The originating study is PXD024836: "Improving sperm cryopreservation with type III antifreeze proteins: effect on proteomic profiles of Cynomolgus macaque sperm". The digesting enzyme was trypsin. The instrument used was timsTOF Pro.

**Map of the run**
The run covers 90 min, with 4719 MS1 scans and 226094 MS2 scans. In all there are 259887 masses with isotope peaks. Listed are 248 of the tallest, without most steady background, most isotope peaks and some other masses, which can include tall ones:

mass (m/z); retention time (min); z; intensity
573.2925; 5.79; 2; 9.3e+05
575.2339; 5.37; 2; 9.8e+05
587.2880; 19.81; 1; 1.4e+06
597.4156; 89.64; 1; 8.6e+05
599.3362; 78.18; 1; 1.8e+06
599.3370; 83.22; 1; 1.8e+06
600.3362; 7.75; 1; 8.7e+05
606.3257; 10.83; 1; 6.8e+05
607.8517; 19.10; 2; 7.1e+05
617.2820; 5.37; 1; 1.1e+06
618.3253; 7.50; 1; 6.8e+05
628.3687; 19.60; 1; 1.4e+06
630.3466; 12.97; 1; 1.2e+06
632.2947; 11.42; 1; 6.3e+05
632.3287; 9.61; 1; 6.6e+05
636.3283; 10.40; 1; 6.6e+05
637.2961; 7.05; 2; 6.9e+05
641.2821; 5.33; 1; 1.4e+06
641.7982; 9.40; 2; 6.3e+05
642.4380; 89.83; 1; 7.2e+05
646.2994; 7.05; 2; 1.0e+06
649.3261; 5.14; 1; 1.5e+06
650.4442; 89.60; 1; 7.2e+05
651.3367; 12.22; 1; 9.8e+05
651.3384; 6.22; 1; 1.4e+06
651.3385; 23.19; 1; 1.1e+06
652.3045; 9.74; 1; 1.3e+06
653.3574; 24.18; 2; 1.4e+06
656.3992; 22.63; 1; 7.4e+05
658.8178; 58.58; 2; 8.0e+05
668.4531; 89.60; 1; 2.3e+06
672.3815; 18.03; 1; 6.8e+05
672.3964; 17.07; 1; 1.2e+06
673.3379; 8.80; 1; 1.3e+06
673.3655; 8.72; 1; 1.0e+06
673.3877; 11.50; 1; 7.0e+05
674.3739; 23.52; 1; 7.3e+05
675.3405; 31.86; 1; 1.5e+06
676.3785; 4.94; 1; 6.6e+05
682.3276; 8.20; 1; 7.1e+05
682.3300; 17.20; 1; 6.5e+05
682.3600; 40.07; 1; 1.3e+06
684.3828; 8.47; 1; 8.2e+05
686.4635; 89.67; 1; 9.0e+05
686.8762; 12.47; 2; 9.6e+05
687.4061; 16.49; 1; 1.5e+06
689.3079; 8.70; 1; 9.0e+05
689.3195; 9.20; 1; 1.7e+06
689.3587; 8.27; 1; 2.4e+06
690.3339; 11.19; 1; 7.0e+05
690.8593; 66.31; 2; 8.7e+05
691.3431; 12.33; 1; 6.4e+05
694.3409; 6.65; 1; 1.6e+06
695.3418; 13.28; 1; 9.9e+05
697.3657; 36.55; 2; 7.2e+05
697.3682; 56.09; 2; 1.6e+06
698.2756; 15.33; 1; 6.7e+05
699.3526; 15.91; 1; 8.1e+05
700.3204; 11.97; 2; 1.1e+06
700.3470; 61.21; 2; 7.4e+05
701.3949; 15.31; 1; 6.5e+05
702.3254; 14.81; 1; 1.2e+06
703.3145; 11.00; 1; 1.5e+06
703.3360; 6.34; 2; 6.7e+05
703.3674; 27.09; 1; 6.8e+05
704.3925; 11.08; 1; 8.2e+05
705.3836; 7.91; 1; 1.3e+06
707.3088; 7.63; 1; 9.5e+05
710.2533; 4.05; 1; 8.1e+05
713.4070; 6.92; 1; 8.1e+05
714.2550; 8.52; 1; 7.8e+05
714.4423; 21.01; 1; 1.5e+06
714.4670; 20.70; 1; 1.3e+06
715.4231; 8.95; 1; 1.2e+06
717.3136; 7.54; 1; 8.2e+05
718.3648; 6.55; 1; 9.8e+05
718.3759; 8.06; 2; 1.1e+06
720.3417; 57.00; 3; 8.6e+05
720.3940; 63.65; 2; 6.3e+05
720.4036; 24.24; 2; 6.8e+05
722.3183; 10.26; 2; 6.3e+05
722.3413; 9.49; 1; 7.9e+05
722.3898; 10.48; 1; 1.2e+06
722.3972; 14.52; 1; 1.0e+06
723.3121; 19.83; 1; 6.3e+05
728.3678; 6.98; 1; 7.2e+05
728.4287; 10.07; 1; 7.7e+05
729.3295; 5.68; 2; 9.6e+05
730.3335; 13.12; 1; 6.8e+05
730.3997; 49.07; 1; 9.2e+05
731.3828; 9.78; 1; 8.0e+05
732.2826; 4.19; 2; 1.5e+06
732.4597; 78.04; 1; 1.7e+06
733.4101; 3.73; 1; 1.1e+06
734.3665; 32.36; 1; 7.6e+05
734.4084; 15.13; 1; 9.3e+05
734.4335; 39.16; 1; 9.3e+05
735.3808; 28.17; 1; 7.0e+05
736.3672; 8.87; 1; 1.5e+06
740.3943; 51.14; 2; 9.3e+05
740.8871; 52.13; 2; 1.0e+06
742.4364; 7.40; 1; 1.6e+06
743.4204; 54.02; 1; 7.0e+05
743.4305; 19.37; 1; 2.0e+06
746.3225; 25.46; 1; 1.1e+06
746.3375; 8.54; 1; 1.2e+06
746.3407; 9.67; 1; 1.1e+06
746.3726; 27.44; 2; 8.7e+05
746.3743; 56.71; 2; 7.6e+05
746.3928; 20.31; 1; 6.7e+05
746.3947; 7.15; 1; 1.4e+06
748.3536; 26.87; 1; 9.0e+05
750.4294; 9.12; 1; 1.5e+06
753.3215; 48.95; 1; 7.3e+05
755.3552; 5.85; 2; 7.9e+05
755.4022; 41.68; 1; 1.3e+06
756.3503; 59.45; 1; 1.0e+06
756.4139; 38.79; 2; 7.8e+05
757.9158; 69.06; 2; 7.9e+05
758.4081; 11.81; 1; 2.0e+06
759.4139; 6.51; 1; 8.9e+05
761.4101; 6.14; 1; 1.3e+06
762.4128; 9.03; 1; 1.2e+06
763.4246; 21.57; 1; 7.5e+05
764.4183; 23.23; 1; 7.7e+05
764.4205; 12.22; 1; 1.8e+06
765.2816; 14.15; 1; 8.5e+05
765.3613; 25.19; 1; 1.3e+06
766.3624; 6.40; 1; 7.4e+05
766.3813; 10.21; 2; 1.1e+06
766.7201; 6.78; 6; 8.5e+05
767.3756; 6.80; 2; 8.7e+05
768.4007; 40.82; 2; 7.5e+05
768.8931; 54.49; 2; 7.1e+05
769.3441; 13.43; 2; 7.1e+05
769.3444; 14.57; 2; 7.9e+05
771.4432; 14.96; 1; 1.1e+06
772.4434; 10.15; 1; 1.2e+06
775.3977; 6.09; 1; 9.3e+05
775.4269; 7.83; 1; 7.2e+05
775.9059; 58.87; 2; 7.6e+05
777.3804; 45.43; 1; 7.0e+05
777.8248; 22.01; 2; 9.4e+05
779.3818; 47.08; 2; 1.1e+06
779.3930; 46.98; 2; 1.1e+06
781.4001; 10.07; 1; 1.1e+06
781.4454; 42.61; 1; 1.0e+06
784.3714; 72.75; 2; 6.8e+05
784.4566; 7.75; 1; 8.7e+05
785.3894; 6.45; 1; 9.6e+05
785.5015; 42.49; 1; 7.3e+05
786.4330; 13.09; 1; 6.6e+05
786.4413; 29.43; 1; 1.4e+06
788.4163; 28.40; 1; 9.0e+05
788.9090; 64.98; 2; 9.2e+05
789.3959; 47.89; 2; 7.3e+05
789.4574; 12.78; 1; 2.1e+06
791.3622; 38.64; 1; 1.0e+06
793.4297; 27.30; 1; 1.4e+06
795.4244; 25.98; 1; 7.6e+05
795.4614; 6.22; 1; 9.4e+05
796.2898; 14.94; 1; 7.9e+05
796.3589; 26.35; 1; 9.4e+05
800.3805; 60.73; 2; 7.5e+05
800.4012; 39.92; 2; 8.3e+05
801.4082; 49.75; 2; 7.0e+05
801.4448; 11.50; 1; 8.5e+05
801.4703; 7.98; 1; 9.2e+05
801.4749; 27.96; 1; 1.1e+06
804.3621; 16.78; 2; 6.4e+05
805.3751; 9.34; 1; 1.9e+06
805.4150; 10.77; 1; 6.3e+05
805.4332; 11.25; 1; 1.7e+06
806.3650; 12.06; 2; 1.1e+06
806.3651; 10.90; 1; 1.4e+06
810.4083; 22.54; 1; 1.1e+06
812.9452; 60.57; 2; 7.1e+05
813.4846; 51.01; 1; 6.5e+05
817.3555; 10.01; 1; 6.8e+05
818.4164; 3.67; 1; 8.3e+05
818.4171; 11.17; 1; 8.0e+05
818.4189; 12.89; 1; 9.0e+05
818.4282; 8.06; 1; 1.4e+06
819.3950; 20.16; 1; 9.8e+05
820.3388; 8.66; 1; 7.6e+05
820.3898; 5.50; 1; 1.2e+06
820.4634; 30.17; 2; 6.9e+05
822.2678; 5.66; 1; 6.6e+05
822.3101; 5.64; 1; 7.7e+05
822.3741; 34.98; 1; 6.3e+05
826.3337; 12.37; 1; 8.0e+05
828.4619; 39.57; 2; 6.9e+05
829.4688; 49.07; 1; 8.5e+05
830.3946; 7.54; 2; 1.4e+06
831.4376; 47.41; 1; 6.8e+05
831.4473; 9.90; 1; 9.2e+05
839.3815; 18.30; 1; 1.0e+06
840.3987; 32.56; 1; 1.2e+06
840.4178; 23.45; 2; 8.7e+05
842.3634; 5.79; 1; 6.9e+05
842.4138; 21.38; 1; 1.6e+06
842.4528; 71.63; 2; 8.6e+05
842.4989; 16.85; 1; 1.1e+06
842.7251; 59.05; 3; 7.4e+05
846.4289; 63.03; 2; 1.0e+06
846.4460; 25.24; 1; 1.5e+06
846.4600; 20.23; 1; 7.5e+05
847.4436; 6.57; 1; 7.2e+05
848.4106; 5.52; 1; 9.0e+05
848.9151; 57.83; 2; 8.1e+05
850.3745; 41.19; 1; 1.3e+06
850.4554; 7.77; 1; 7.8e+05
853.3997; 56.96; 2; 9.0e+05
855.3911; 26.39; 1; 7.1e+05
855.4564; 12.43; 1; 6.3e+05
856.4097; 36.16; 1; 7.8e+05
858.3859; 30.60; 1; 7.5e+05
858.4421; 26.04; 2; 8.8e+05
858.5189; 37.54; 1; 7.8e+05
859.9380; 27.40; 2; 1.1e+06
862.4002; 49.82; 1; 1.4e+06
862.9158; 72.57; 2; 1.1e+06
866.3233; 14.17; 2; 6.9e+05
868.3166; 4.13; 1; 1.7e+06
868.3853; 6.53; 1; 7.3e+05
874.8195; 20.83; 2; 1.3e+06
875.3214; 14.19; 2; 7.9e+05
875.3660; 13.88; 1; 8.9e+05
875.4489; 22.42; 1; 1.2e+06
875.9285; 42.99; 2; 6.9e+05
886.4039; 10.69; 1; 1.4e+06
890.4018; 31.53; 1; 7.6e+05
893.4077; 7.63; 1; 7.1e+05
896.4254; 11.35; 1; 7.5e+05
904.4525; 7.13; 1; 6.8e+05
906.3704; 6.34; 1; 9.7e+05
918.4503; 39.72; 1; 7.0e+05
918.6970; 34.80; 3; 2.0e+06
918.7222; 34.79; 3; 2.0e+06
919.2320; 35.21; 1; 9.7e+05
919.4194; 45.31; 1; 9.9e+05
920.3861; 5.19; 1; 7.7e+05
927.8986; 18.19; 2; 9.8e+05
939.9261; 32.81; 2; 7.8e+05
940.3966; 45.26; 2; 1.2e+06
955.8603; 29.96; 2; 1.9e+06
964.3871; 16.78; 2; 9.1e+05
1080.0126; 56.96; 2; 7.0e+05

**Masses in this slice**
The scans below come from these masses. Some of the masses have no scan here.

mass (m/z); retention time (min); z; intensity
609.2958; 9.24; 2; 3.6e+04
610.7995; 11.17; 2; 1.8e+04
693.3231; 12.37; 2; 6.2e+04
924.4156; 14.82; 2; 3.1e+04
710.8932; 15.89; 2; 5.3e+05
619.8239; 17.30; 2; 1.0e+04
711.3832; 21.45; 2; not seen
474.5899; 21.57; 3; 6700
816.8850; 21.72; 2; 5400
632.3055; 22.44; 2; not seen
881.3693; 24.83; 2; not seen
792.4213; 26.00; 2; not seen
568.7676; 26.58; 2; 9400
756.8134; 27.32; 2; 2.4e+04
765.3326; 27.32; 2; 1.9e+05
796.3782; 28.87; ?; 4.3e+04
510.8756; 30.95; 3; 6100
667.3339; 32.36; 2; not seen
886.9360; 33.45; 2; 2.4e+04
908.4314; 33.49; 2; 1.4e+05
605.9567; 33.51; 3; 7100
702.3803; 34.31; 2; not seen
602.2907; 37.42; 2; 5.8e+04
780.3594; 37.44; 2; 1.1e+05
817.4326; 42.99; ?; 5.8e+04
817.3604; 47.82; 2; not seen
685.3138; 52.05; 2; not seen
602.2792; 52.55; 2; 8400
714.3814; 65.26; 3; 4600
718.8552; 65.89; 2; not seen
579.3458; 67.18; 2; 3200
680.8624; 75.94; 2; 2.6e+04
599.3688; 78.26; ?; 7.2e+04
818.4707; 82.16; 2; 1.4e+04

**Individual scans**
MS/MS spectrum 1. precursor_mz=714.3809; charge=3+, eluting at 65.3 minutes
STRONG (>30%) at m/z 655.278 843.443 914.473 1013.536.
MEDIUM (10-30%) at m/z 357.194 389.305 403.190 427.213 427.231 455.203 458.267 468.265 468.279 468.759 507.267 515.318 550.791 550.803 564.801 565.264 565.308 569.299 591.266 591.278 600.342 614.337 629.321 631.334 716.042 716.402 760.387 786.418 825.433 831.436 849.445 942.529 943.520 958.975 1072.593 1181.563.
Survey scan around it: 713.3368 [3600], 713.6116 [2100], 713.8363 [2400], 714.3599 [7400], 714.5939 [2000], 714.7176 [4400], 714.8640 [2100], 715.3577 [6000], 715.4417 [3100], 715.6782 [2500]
Top hit: YKPLEPTLWVAEPIDELK
Est. probability: 0.90
Labelled peaks: internal KPLE at 468.28, y9^2 at 507.27, b9^2 at 564.80, b10^2 at 614.34, b5 at 631.33, y7-H2O at 825.43, y7 at 843.44, y8 at 914.47, b8 at 942.53, y9 at 1013.54

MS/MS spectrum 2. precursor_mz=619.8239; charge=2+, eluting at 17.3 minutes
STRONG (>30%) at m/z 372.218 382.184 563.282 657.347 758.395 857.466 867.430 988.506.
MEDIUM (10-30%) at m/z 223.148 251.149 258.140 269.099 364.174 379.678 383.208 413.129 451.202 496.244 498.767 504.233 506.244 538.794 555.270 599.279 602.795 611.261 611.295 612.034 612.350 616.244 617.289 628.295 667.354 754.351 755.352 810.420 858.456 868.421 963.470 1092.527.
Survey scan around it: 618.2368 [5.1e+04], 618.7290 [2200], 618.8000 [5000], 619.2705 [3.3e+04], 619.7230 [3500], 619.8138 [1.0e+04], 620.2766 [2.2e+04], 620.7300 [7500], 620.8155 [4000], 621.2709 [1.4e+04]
Top hit: IHMVTGLDPQK
Est. probability: 0.99
Labelled peaks: a2 at 223.15, b2 at 251.15, y2-NH3 at 258.14, b3-H2O at 364.17, y3 at 372.22, b3 at 382.18, y10^2 at 563.28, y6 at 657.35, y7 at 758.40, y8 at 857.47, b8 at 867.43, y9 at 988.51, b10 at 1092.53

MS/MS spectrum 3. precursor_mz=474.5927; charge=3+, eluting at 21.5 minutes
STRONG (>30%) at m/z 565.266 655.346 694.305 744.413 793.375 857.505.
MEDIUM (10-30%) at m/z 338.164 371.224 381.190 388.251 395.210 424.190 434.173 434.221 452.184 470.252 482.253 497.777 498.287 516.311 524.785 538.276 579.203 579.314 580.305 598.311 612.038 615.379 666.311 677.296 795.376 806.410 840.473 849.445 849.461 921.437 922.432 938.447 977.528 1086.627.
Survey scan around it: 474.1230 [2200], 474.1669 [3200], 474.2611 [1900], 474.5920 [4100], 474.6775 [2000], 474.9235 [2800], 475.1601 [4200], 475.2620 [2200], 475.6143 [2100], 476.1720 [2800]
Top hit: LN(+0.98)QAHLEVQQLK
Est. probability: 0.70
Could also be: LNQ(+0.98)AHLEVQQLK (confidence 0.10); LNQ(+0.98)AHIEVQQLK (confidence 0.10); other (confidence 0.10)
Labelled peaks (first sequence): y3-NH3 at 371.22, y3 at 388.25, internal N(+0.98)QAH at 452.18, y8^2 at 497.78, y4 at 516.31, y9-NH3^2 at 524.79, b5 at 565.27, y5 at 615.38, y6 at 744.41, y7-NH3 at 840.47, y7 at 857.51, y8-NH3 at 977.53

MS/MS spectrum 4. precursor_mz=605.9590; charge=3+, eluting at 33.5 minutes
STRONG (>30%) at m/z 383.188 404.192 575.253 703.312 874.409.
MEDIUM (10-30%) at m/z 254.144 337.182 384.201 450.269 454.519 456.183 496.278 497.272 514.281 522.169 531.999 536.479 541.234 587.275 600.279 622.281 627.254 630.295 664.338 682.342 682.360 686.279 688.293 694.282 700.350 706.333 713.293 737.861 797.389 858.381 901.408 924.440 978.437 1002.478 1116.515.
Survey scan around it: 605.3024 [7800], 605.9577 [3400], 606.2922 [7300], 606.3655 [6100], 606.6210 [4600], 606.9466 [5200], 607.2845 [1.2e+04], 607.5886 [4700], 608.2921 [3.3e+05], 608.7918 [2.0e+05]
Top hit: EGLTIWNQK(+43.01)QGNPC(+57.02)K
Est. probability: 0.90
Labelled peaks: b4-H2O at 383.19, y3 at 404.19, b5-H2O at 496.28, b5 at 514.28, y5 at 575.25, precursor-NH3^3 at 600.28, b6-H2O at 682.34, y6-NH3 at 686.28, b6 at 700.35, y6 at 703.31, y7 at 874.41, b8-H2O at 924.44, y8 at 1002.48, y9 at 1116.52

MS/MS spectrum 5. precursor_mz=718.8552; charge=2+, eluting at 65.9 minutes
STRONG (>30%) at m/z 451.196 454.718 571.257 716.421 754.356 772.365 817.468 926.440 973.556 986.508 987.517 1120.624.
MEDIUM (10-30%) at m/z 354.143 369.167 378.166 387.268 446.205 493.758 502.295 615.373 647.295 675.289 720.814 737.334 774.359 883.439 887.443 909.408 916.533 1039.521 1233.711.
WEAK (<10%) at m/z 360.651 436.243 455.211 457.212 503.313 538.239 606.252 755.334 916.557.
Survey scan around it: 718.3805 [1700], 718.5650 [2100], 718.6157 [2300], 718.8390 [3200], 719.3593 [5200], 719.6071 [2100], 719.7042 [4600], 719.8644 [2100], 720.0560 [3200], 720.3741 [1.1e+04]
Top hit: DHWVHVLVPMGF
Est. probability: 0.99
Labelled peaks: y3 at 354.14, y4 at 451.20, b8^2 at 493.76, b4 at 538.24, a5 at 647.30, b5 at 675.29, b6 at 774.36, b7 at 887.44, b8 at 986.51, b8+i at 987.52

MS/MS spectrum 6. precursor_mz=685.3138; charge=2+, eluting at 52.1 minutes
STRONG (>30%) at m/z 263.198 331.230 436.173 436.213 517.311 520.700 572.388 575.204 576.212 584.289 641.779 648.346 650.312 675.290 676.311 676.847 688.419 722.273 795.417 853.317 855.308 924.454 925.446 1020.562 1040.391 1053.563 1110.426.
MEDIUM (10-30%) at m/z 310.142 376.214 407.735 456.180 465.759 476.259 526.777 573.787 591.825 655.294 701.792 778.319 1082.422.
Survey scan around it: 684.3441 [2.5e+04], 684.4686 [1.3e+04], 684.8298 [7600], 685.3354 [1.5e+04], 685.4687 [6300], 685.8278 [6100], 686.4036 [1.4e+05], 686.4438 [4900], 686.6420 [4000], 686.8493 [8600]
Top hit: (+42.01)-C(+57.02)DKEFMWALK
Est. probability: 0.99
Labelled peaks: y3 at 331.23, y4 at 517.31, y8^2 at 526.78, b4 at 575.20, y9^2 at 584.29, y5 at 648.35, precursor-H2O^2 at 676.31, b5 at 722.27, y6 at 795.42, b6 at 853.32, y7 at 924.45, b8 at 1110.43

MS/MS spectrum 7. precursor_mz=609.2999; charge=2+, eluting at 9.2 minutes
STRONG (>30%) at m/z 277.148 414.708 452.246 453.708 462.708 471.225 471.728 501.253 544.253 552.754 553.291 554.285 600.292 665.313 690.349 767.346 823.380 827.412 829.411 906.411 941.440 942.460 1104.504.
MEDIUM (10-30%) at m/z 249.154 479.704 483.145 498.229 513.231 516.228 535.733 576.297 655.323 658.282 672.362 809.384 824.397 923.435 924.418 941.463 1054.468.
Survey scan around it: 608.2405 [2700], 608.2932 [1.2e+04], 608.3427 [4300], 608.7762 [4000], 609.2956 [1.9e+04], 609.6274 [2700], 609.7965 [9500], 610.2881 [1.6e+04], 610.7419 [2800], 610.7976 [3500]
Top hit: LYNHHTGTFK
Est. probability: 0.99
Labelled peaks: a2 at 249.15, y5^2 at 277.15, y4 at 452.25, b8-H2O^2 at 453.71, b8^2 at 462.71, y8^2 at 471.23, y9-NH3^2 at 544.25, y9^2 at 552.75, y5 at 553.29, precursor-H2O^2 at 600.29, b5 at 665.31, y6 at 690.35, y7-H2O at 809.38, b7 at 823.38, y7 at 827.41, b8-H2O at 906.41, y8-H2O at 923.44, b8 at 924.42, y8 at 941.46, b9-NH3 at 1054.47, y9 at 1104.50

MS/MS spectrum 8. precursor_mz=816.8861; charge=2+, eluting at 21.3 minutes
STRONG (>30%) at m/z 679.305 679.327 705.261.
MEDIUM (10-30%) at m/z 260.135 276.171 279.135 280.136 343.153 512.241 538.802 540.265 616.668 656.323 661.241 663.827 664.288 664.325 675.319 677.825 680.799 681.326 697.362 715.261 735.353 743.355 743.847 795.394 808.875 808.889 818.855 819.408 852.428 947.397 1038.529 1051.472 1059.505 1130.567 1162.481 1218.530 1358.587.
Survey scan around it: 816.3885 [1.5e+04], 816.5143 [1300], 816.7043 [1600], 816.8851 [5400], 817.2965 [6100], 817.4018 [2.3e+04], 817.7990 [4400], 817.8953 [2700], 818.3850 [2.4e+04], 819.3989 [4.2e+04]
Top hit: FKPVTNQIEC(+57.02)HPY
Est. probability: 0.45
Could also be: other (confidence 0.55)
Labelled peaks: b2 at 276.17, y2 at 279.14, b11^2 at 677.83, y11^2 at 679.31, y5 at 705.26, y12^2 at 743.36

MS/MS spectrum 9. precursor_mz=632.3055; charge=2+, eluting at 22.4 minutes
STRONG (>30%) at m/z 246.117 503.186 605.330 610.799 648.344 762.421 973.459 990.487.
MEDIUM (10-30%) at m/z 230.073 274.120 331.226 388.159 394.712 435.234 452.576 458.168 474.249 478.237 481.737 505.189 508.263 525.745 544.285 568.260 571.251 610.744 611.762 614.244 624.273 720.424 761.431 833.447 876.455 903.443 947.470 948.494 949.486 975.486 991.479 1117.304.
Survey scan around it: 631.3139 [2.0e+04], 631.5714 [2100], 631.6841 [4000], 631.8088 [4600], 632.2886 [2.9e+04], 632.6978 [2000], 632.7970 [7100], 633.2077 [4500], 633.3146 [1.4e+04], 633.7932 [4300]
Top hit: C(+57.02)LNDIGIC(+57.02)K(+43.01)K
Est. probability: 0.85
Could also be: other (confidence 0.15)
Labelled peaks: b2 at 274.12, b3 at 388.16, y3 at 478.24, b4 at 503.19, y5 at 648.34, y6 at 761.43, y7 at 876.46, y8-NH3 at 973.46, y8 at 990.49

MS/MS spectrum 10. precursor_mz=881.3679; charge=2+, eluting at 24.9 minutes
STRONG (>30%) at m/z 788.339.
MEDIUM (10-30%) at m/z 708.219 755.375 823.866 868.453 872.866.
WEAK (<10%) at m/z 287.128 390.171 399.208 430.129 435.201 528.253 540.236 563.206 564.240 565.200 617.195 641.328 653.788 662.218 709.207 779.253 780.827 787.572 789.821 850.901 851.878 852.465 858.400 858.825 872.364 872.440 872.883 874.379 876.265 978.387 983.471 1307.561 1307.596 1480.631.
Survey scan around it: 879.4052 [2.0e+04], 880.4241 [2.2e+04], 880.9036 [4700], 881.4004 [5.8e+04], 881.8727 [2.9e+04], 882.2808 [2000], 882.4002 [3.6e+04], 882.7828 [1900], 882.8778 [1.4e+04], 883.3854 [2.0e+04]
Top hit: DAPGDC(+57.02)YDINLESHR
Est. probability: 0.99
Labelled peaks: y3 at 399.21, y4 at 528.25, y5 at 641.33, y10^2 at 653.79, internal PGDC(+57.02)YD at 708.22, y6 at 755.38, b7 at 779.25, y13^2 at 788.34, y14^2 at 823.87, y7 at 868.45, precursor-H2O^2 at 872.36, precursor-NH3^2 at 872.87, b8-H2O at 876.27, y8 at 983.47

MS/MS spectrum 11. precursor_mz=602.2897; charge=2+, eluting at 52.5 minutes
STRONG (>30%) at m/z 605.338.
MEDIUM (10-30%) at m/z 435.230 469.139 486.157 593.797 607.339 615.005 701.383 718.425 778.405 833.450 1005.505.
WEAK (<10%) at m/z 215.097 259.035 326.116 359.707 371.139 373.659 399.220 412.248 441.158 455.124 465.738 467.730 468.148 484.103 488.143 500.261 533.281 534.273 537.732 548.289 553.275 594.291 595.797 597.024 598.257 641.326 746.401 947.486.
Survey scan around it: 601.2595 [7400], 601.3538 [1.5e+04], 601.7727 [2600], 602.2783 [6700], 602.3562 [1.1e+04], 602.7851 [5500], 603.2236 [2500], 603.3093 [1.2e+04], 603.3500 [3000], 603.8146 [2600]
Top hit: C(+57.02)LN(-17.03)DIGIC(+57.02)KK
Est. probability: 0.40
Could also be: other (confidence 0.60)
Labelled peaks: b3 at 371.14, internal DIGI at 399.22, y8^2 at 465.74, b4-H2O at 468.15, b4-NH3 at 469.14, b4 at 486.16, y5 at 605.34, y6 at 718.43, y7 at 833.45

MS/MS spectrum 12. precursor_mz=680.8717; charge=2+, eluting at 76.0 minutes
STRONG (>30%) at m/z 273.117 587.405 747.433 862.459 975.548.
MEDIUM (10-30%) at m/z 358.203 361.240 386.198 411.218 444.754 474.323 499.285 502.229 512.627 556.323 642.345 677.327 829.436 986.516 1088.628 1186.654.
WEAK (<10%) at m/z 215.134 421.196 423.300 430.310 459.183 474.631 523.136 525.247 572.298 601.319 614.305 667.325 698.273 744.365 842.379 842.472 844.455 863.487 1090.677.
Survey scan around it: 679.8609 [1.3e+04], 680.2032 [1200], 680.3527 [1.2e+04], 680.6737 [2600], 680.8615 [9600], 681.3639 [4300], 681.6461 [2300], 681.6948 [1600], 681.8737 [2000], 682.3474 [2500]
Top hit: SANILDC(+57.02)LLTLK
Est. probability: 0.99
Labelled peaks: b3 at 273.12, a4 at 358.20, y3 at 361.24, b4 at 386.20, y4 at 474.32, b5 at 499.29, internal ILDC(+57.02) at 502.23, y5 at 587.41, b6 at 614.31, y6 at 747.43, y7-H2O at 844.46, y7 at 862.46, y8 at 975.55, y9 at 1088.63

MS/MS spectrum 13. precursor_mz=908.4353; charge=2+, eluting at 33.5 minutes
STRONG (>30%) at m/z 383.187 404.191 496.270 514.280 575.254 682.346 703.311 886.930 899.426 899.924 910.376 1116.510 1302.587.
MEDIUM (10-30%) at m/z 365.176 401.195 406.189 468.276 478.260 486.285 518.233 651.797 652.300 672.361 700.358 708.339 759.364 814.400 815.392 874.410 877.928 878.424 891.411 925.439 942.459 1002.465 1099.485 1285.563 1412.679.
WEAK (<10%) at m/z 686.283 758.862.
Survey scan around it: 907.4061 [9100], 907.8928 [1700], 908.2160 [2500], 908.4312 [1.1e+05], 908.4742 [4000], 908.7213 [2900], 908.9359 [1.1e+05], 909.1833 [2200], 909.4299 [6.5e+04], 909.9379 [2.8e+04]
Same neutral mass as scan 4, in a different charge state and at about the same time. Shared peaks include that scan's b5, b6, y3, y5, y6, y7, y8 and y9.
Top hit: EGLTIWNQK(+43.01)QGNPC(+57.02)K
Est. probability: 0.90
Labelled peaks: b4-H2O at 383.19, b4 at 401.20, y3 at 404.19, a5 at 486.29, b5-H2O at 496.27, b5 at 514.28, y4 at 518.23, y5 at 575.25, y10^2 at 651.80, y10^2+i at 652.30, a6 at 672.36, b6-H2O at 682.35, y6-NH3 at 686.28, b6 at 700.36, y6 at 703.31, y11^2 at 708.34, y12^2 at 758.86, y12^2+i at 759.36, b7 at 814.40, y7 at 874.41, precursor-H2O^2 at 899.43, precursor-NH3^2 at 899.92, b8 at 942.46, y8 at 1002.47, y9-NH3 at 1099.49, y9 at 1116.51, y10-NH3 at 1285.56, y10 at 1302.59, b12 at 1412.68

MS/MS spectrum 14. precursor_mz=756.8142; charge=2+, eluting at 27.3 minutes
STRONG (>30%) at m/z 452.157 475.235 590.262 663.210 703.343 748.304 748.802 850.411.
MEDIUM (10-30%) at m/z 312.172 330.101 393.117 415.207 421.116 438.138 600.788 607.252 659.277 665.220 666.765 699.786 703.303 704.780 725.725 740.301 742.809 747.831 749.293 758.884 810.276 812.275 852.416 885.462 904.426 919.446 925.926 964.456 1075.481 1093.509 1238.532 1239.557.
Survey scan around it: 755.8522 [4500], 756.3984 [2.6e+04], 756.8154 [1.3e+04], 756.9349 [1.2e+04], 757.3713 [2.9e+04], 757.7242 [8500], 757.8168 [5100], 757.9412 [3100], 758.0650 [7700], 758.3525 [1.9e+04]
Top hit: NC(+57.02)YQ(-17.03)NFLDYHR
Est. probability: 0.70
Could also be: other (confidence 0.30)
Labelled peaks: y2 at 312.17, b3-NH3 at 421.12, b3 at 438.14, y3 at 475.24, y4 at 590.26, b5 at 663.21, y10^2 at 699.79, y5 at 703.34, b6 at 810.28, y6 at 850.41, y7 at 964.46, y8 at 1075.48, y9 at 1238.53

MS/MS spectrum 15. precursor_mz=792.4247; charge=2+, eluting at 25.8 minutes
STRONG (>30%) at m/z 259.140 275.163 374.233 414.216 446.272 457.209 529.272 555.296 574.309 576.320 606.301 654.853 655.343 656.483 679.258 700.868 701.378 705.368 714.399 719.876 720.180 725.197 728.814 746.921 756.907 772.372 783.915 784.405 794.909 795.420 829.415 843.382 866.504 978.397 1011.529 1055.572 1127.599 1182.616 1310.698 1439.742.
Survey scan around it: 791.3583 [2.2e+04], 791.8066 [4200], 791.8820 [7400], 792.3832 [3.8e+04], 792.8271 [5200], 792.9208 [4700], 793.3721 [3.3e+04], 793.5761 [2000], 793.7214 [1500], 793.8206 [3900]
Top hit: ALLC(+57.02)APLRDEAVQK
Est. probability: 0.35
Could also be: other (confidence 0.65)
Labelled peaks: y2 at 275.16, y3 at 374.23, y7-H2O^2 at 414.22, b5 at 529.27, y10-NH3^2 at 555.30, y5 at 574.31, b12^2 at 655.34, y13^2 at 756.91, precursor-NH3^2 at 783.92, y9 at 1055.57

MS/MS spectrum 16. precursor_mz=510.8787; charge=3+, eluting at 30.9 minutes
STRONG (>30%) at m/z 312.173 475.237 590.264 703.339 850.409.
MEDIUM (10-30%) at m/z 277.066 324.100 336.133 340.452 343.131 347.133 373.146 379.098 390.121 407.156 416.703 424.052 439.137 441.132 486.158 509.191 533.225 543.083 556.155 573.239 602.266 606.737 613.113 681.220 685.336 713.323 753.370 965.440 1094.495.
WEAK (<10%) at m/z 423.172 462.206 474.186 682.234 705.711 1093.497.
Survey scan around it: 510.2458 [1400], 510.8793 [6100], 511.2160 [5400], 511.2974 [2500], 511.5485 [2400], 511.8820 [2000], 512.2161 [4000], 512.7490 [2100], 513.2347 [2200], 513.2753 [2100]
Top hit: NC(+57.02)YQN(+0.98)FLDYHR
Est. probability: 0.95
Labelled peaks: y2 at 312.17, internal C(+57.02)Y at 324.10, y6-H2O^2 at 416.70, y3 at 475.24, y4-NH3 at 573.24, y4 at 590.26, b5 at 681.22, y5-H2O at 685.34, y5 at 703.34, y6 at 850.41, y7 at 965.44, y8 at 1093.50

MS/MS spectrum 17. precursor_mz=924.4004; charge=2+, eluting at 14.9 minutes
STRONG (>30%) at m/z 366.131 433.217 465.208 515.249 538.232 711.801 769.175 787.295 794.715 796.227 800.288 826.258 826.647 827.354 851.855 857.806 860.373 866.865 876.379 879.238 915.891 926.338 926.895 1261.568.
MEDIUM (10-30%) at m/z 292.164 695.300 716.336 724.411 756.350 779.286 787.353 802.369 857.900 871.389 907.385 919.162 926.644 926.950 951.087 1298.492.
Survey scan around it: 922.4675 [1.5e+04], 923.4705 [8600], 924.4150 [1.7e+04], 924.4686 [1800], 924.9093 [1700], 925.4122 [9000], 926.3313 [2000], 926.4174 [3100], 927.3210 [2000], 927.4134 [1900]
Top hit: PPQSSFASC(+57.02)VHGQC(+57.02)GTK
Est. probability: 0.55
Could also be: other (confidence 0.45)
Labelled peaks: y4 at 465.21, y7 at 787.35, b8 at 802.37, y15^2 at 827.35, y16-H2O^2 at 866.87, precursor-NH3^2 at 915.89

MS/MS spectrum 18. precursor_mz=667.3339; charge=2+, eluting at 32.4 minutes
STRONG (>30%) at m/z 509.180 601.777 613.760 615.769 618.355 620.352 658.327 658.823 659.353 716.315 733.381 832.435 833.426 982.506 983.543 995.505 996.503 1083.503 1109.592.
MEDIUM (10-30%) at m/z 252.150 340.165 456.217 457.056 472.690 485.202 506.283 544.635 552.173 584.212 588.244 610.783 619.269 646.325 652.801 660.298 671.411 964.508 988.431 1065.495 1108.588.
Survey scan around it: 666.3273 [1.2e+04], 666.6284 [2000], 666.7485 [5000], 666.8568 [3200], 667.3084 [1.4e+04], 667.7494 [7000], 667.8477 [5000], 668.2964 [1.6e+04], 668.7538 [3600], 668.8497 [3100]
Top hit: QD(-18.01)LYVDQLTTR
Est. probability: 0.40
Could also be: other (confidence 0.60)
Labelled peaks: b4-NH3 at 485.20, y5 at 618.36, precursor-H2O^2 at 658.33, precursor-NH3^2 at 658.82, b6 at 716.32, y6 at 733.38, y7 at 832.44, y8 at 995.51, y8+i at 996.50, y9 at 1108.59, y9+i at 1109.59

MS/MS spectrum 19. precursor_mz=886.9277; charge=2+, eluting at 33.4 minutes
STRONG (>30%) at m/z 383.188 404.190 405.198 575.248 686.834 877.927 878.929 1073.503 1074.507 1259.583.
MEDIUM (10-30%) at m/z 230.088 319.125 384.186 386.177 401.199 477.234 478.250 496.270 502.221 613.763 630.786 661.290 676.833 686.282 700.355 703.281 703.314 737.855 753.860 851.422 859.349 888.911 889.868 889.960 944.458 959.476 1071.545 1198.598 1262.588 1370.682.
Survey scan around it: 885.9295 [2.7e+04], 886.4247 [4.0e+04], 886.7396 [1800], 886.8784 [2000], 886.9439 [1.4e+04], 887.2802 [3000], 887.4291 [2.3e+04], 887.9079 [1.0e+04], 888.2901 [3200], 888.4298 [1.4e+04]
Relative to scan 4, the neutral mass is about 43.01 Da lighter. Recurring here: that scan's b6, y3, y5 and y6. Shifted by that mass: that scan's y8 to 959.48, y9 to 1073.50.
Top hit: EGLTIWNQKQGNPC(+57.02)K
Est. probability: 0.99
Labelled peaks: b4-H2O at 383.19, b4 at 401.20, y3 at 404.19, b5-H2O at 496.27, y5 at 575.25, b12-NH3^2 at 676.83, y6-NH3 at 686.28, y11^2 at 686.83, b6 at 700.36, y6 at 703.31, precursor-H2O^2 at 877.93, y8 at 959.48, y9 at 1073.50, y9+i at 1074.51, b10 at 1198.60, y10 at 1259.58

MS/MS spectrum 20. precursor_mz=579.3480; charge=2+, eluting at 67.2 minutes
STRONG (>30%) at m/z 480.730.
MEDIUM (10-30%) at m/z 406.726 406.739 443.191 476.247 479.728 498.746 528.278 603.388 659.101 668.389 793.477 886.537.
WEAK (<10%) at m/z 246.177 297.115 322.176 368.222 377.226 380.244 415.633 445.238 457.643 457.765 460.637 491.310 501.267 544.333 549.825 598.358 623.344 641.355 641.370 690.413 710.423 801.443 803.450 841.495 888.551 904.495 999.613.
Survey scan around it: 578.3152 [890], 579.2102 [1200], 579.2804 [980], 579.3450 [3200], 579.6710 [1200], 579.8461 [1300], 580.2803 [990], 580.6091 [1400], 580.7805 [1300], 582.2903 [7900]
Top hit: ASLLT(-18.01)SLMLVK
Est. probability: 0.85
Could also be: other (confidence 0.15)
Labelled peaks: y2 at 246.18, y9-H2O^2 at 491.31, y5 at 603.39, b7 at 668.39, y6 at 690.41, y8 at 886.54, y9 at 999.61

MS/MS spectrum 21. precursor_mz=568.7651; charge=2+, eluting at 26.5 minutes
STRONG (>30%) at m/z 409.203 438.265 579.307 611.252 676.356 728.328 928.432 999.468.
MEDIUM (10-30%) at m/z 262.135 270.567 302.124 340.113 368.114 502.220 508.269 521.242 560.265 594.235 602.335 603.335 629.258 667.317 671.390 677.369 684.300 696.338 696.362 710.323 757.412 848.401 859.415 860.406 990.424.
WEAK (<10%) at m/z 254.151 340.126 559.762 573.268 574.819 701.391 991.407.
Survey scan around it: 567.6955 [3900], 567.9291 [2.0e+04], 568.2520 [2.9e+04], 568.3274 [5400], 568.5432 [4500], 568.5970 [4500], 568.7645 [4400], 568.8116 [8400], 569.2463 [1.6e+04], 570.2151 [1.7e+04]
Top hit: AASFHDVFDK
Est. probability: 0.40
Could also be: other (confidence 0.60)
Labelled peaks: y2 at 262.14, y3 at 409.20, y4 at 508.27, precursor-H2O^2 at 559.76, precursor-H2O^2+i at 560.27, b6-H2O at 611.25, b6 at 629.26, b7-H2O at 710.32, b7 at 728.33, b9 at 990.42

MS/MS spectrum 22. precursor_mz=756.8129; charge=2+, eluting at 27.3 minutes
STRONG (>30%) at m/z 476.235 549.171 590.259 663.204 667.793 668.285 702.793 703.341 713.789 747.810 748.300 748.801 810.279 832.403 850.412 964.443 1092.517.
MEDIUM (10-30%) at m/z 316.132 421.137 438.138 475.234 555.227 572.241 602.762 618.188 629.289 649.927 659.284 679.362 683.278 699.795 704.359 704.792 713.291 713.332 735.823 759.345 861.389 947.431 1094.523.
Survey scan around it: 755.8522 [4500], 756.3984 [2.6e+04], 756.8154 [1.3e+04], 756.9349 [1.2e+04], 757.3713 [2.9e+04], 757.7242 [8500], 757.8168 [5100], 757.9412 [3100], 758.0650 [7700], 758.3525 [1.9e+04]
Top hit: NC(+57.02)YQ(-17.03)NFLDYHR
Est. probability: 0.35
Could also be: N(-17.03)C(+57.02)YQNFLDYHR (confidence 0.30); other (confidence 0.35)
The site of the modification is ambiguous.
Labelled peaks (first sequence): b3 at 438.14, y3 at 475.23, b4 at 549.17, y4-H2O at 572.24, y4 at 590.26, b5 at 663.20, y10^2 at 699.80, y5 at 703.34, precursor-H2O^2 at 747.81, precursor-NH3^2 at 748.30, precursor-NH3^2+i at 748.80, b6 at 810.28, y6-H2O at 832.40, y6 at 850.41, y7-NH3 at 947.43, y7 at 964.44

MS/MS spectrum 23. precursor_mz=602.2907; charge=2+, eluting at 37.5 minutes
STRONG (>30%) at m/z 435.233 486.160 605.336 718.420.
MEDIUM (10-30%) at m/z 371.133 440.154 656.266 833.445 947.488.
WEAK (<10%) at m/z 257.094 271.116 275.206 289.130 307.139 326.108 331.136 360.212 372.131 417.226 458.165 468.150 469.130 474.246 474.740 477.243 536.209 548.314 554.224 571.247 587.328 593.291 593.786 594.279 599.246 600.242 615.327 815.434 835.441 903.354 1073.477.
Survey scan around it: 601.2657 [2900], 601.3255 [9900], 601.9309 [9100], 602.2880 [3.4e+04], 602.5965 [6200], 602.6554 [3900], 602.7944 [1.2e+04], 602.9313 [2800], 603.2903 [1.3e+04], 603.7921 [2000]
Top hit: C(+39.99)LNDIGIC(+57.02)KK
Est. probability: 0.75
Could also be: other (confidence 0.25)
Labelled peaks: b2 at 257.09, y2 at 275.21, internal C(+57.02)K at 289.13, b3 at 371.13, y7^2 at 417.23, y3 at 435.23, a4 at 458.17, b4-H2O at 468.15, b4-NH3 at 469.13, y8^2 at 474.25, b4 at 486.16, y4 at 548.31, a5 at 571.25, precursor-H2O^2 at 593.29, b5 at 599.25, y5 at 605.34, b6 at 656.27, y6 at 718.42, y7-H2O at 815.43, y7 at 833.45, y8 at 947.49

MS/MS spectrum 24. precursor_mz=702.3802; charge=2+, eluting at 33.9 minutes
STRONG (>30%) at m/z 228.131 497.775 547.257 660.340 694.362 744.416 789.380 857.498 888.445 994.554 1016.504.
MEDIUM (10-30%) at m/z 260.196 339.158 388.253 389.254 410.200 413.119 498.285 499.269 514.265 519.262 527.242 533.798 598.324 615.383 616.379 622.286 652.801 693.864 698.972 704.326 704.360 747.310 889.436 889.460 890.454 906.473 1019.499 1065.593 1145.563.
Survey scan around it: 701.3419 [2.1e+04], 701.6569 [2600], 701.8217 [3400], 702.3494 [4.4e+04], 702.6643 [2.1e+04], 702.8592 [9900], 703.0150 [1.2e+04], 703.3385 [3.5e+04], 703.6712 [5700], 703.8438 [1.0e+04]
Top hit: LNQ(-17.03)AHLEVQQLK
Est. probability: 0.35
Could also be: LNQ(-17.03)AHIEVQQLK (confidence 0.35); other (confidence 0.30)
Leucine and isoleucine cannot be told apart here.
Labelled peaks (first sequence): b2 at 228.13, y2 at 260.20, b3 at 339.16, y3 at 388.25, b4 at 410.20, a5 at 519.26, b5 at 547.26, b6 at 660.34, precursor-NH3^2 at 693.86, precursor-NH3^2+i at 694.36, y6 at 744.42, b7 at 789.38, y7 at 857.50, b8 at 888.45, y8 at 994.55, b9 at 1016.50, y9 at 1065.59

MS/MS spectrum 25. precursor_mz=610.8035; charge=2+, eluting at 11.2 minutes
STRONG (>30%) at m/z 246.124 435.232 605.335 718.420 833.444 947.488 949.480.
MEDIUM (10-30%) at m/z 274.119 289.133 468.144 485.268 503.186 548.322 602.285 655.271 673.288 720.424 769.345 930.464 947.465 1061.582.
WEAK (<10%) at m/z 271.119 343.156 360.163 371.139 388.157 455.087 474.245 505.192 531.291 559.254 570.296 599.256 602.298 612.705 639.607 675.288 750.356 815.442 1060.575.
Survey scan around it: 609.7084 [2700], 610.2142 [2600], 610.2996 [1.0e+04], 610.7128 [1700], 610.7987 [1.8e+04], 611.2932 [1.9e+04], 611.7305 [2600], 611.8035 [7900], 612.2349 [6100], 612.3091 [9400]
Against scan 9, this peptide measures about 43.00 Da lighter. The peaks in common include that scan's b2, b3 and b4. Shifted by that mass: scan 9's y3 to 435.23, y5 to 605.34, y6 to 718.42, y7 to 833.44, y8 to 947.49.
Top hit: C(+57.02)LNDIGIC(+57.02)KK
Est. probability: 0.99
Labelled peaks: a2 at 246.12, b2 at 274.12, internal LND at 343.16, a3 at 360.16, b3 at 388.16, y3 at 435.23, y8^2 at 474.25, b4 at 503.19, y4-NH3 at 531.29, precursor-NH3^2 at 602.29, y5 at 605.34, b6-H2O at 655.27, b6 at 673.29, y6 at 718.42, b7-NH3 at 769.35, y7-H2O at 815.44, y7 at 833.44, y8-NH3 at 930.46, y8 at 947.49, y9 at 1060.58

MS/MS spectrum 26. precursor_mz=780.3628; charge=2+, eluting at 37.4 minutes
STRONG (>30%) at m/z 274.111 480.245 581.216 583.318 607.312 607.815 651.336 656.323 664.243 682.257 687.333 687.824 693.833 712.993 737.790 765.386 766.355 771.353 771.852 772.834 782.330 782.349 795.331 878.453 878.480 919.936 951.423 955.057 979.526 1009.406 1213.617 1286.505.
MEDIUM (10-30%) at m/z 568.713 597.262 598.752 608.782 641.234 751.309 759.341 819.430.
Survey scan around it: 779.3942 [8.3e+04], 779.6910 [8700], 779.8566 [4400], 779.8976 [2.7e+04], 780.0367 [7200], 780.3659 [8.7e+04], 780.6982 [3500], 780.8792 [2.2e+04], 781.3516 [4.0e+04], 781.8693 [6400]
Top hit: ADC(+57.02)PHTIGVEFGTR
Est. probability: 0.90
Labelled peaks: b5 at 581.22, y11^2 at 607.31, y11^2+i at 607.82, b6-H2O at 664.24, b6 at 682.26, y12^2 at 687.33, y7 at 765.39, precursor-H2O^2 at 771.35, precursor-NH3^2 at 771.85, b7 at 795.33, y8 at 878.48, b9 at 951.42, y9 at 979.53, y11 at 1213.62

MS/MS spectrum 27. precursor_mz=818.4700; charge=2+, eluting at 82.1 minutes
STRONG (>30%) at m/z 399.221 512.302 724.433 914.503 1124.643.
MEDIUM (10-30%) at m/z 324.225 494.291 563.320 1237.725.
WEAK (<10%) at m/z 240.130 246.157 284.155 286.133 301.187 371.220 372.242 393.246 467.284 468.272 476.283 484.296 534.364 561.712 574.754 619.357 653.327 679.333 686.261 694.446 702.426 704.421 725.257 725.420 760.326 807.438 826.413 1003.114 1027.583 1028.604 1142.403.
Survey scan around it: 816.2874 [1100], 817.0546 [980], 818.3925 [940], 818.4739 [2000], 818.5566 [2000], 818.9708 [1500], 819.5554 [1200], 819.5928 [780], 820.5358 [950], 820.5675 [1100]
Top hit: TSPILPLPDVMLLAR
Est. probability: 0.98
Labelled peaks: y2 at 246.16, b3 at 286.13, internal PIL at 324.23, b4 at 399.22, b5-H2O at 494.29, b5 at 512.30, internal PILPL at 534.36, y11^2 at 619.36, internal PLPDVM at 653.33, y6 at 702.43, b7-H2O at 704.42, y13^2 at 724.43, y8 at 914.50, y9 at 1027.58, y10 at 1124.64, y11 at 1237.73

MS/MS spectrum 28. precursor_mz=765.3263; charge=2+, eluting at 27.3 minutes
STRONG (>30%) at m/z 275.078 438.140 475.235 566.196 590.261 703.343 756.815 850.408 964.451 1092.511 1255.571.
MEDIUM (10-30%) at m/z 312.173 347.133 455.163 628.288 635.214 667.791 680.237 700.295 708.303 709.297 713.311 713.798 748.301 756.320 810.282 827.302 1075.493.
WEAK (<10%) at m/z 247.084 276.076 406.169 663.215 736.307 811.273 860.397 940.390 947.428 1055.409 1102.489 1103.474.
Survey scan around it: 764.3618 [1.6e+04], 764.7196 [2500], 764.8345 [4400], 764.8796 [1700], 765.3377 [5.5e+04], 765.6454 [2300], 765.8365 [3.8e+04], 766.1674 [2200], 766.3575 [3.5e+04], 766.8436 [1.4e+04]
Relative to scan 16, this peptide measures about 0.98 Da lighter. The peaks in common include scan 16's y2, y3, y4, y5 and y6. Shifted by that mass: that scan's b5 to 680.24, y7 to 964.45, y8 to 1092.51.
Top hit: NC(+57.02)YQNFLDYHR
Est. probability: 0.99
Labelled peaks: a2 at 247.08, b2 at 275.08, y2 at 312.17, internal YQN at 406.17, b3 at 438.14, y3 at 475.24, b4 at 566.20, y4 at 590.26, y9^2 at 628.29, b5-NH3 at 663.22, b5 at 680.24, y5 at 703.34, y10^2 at 708.30, precursor-H2O^2 at 756.32, precursor-NH3^2 at 756.82, b6-NH3 at 810.28, b6 at 827.30, y6 at 850.41, b7 at 940.39, y7-NH3 at 947.43, y7 at 964.45, b8 at 1055.41, y8 at 1092.51, y9 at 1255.57

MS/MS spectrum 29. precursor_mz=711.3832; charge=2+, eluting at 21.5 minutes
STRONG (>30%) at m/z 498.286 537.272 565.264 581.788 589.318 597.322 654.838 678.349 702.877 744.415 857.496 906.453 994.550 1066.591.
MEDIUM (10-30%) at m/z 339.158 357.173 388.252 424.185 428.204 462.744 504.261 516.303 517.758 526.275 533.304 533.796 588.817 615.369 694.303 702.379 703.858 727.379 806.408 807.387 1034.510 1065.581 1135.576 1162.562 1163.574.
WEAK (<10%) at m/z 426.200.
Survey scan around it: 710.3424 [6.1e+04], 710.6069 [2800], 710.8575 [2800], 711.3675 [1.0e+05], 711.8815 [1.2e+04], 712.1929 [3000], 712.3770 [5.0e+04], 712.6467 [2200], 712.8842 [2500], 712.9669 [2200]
Top hit: LN(+0.98)QAHLEVQQLK
Est. probability: 0.50
Could also be: LN(+0.98)QAHIEVQQLK (confidence 0.50)
Leucine and isoleucine cannot be told apart here.
Labelled peaks (first sequence): b3-H2O at 339.16, b3 at 357.17, y3 at 388.25, b4 at 428.20, y4 at 516.30, b9^2 at 517.76, y9^2 at 533.30, a5 at 537.27, b5 at 565.26, b10^2 at 581.79, y10-NH3^2 at 588.82, y10-NH3^2+i at 589.32, y10^2 at 597.32, y5 at 615.37, y11^2 at 654.84, b6 at 678.35, precursor-H2O^2 at 702.38, precursor-NH3^2 at 702.88, y6-NH3 at 727.38, y6 at 744.42, b7 at 807.39, y7 at 857.50, b8 at 906.45, y8 at 994.55, b9 at 1034.51, y9 at 1065.58, b10 at 1162.56

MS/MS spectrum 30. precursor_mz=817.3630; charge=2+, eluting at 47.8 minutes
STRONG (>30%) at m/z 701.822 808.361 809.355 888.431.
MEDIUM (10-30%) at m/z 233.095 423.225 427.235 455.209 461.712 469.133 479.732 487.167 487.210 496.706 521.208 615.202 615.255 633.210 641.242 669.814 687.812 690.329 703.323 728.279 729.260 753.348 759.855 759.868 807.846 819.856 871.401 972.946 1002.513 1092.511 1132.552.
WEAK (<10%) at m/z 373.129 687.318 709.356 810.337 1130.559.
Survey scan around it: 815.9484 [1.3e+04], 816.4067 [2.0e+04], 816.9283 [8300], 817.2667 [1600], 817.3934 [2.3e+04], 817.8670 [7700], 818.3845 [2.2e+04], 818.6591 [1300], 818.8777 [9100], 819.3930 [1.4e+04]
Top hit: EMNEELPTHMQFK
Est. probability: 0.90
Labelled peaks: a2 at 233.10, internal NEE at 373.13, b5-H2O at 615.20, b5 at 633.21, y11^2 at 687.32, y5 at 690.33, b6-H2O at 728.28, b6-NH3 at 729.26, precursor-H2O^2 at 808.36, y7-NH3 at 871.40, y7 at 888.43, y9 at 1130.56

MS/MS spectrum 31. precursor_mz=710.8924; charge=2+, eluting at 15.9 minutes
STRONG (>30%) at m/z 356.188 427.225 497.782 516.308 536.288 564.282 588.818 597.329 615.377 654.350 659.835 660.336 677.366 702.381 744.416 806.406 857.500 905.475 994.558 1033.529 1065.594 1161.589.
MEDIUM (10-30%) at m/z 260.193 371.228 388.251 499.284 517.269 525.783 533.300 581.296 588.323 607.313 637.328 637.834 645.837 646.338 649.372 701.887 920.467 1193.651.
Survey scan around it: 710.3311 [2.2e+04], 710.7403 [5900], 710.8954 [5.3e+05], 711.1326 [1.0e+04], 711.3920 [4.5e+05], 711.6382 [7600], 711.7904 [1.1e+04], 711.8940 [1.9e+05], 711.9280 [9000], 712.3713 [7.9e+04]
Top hit: LNQAHLEVQQLK
Est. probability: 0.50
Could also be: LNQAHIEVQQLK (confidence 0.50)
Leucine and isoleucine cannot be told apart here.
Labelled peaks (first sequence): y2 at 260.19, b3 at 356.19, y3-NH3 at 371.23, y3 at 388.25, b4 at 427.23, y8^2 at 497.78, y4-NH3 at 499.28, y4 at 516.31, b9^2 at 517.27, y9^2 at 533.30, a5 at 536.29, b5 at 564.28, b10^2 at 581.30, y10-H2O^2 at 588.32, y10-NH3^2 at 588.82, y10^2 at 597.33, y5 at 615.38, b11^2 at 637.83, y11-NH3^2 at 645.84, y11-NH3^2+i at 646.34, a6 at 649.37, y11^2 at 654.35, b6-NH3 at 660.34, b6 at 677.37, precursor-H2O^2 at 701.89, precursor-NH3^2 at 702.38, y6 at 744.42, b7 at 806.41, y7 at 857.50, b8 at 905.48, y8 at 994.56, b9 at 1033.53, y9 at 1065.59, b10 at 1161.59, y10 at 1193.65

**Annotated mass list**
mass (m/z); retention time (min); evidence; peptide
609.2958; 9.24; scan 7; LYNHHTGTFK
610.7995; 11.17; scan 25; C(+57.02)LNDIGIC(+57.02)KK
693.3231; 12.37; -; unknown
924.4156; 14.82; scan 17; PPQSSFASC(+57.02)VHGQC(+57.02)GTK (uncertain)
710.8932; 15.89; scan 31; LNQAHLEVQQLK (I or L uncertain)
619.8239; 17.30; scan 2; IHMVTGLDPQK
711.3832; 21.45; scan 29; LN(+0.98)QAHLEVQQLK (I or L uncertain)
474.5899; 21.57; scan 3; LN(+0.98)QAHLEVQQLK (site uncertain)
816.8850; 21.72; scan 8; FKPVTNQIEC(+57.02)HPY (only a guess)
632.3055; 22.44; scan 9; C(+57.02)LNDIGIC(+57.02)K(+43.01)K
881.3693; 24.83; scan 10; DAPGDC(+57.02)YDINLESHR
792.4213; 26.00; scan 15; ALLC(+57.02)APLRDEAVQK (only a guess)
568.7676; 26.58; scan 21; AASFHDVFDK (only a guess)
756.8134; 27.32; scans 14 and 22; NC(+57.02)YQ(-17.03)NFLDYHR (uncertain)
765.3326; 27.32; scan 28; NC(+57.02)YQNFLDYHR
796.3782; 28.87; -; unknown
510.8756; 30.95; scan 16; NC(+57.02)YQN(+0.98)FLDYHR
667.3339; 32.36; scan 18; QD(-18.01)LYVDQLTTR (only a guess)
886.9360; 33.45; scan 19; EGLTIWNQKQGNPC(+57.02)K
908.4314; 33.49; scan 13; EGLTIWNQK(+43.01)QGNPC(+57.02)K
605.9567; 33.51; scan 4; EGLTIWNQK(+43.01)QGNPC(+57.02)K
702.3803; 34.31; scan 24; LNQ(-17.03)AHLEVQQLK (only a guess)
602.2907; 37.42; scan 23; C(+39.99)LNDIGIC(+57.02)KK (uncertain)
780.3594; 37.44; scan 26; ADC(+57.02)PHTIGVEFGTR
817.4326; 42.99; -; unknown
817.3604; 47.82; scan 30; EMNEELPTHMQFK
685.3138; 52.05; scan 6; (+42.01)-C(+57.02)DKEFMWALK
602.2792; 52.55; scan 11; C(+57.02)LN(-17.03)DIGIC(+57.02)KK (only a guess)
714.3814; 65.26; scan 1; YKPLEPTLWVAEPIDELK
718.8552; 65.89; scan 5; DHWVHVLVPMGF
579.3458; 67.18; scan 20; ASLLT(-18.01)SLMLVK
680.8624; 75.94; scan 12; SANILDC(+57.02)LLTLK
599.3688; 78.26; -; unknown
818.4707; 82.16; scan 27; TSPILPLPDVMLLAR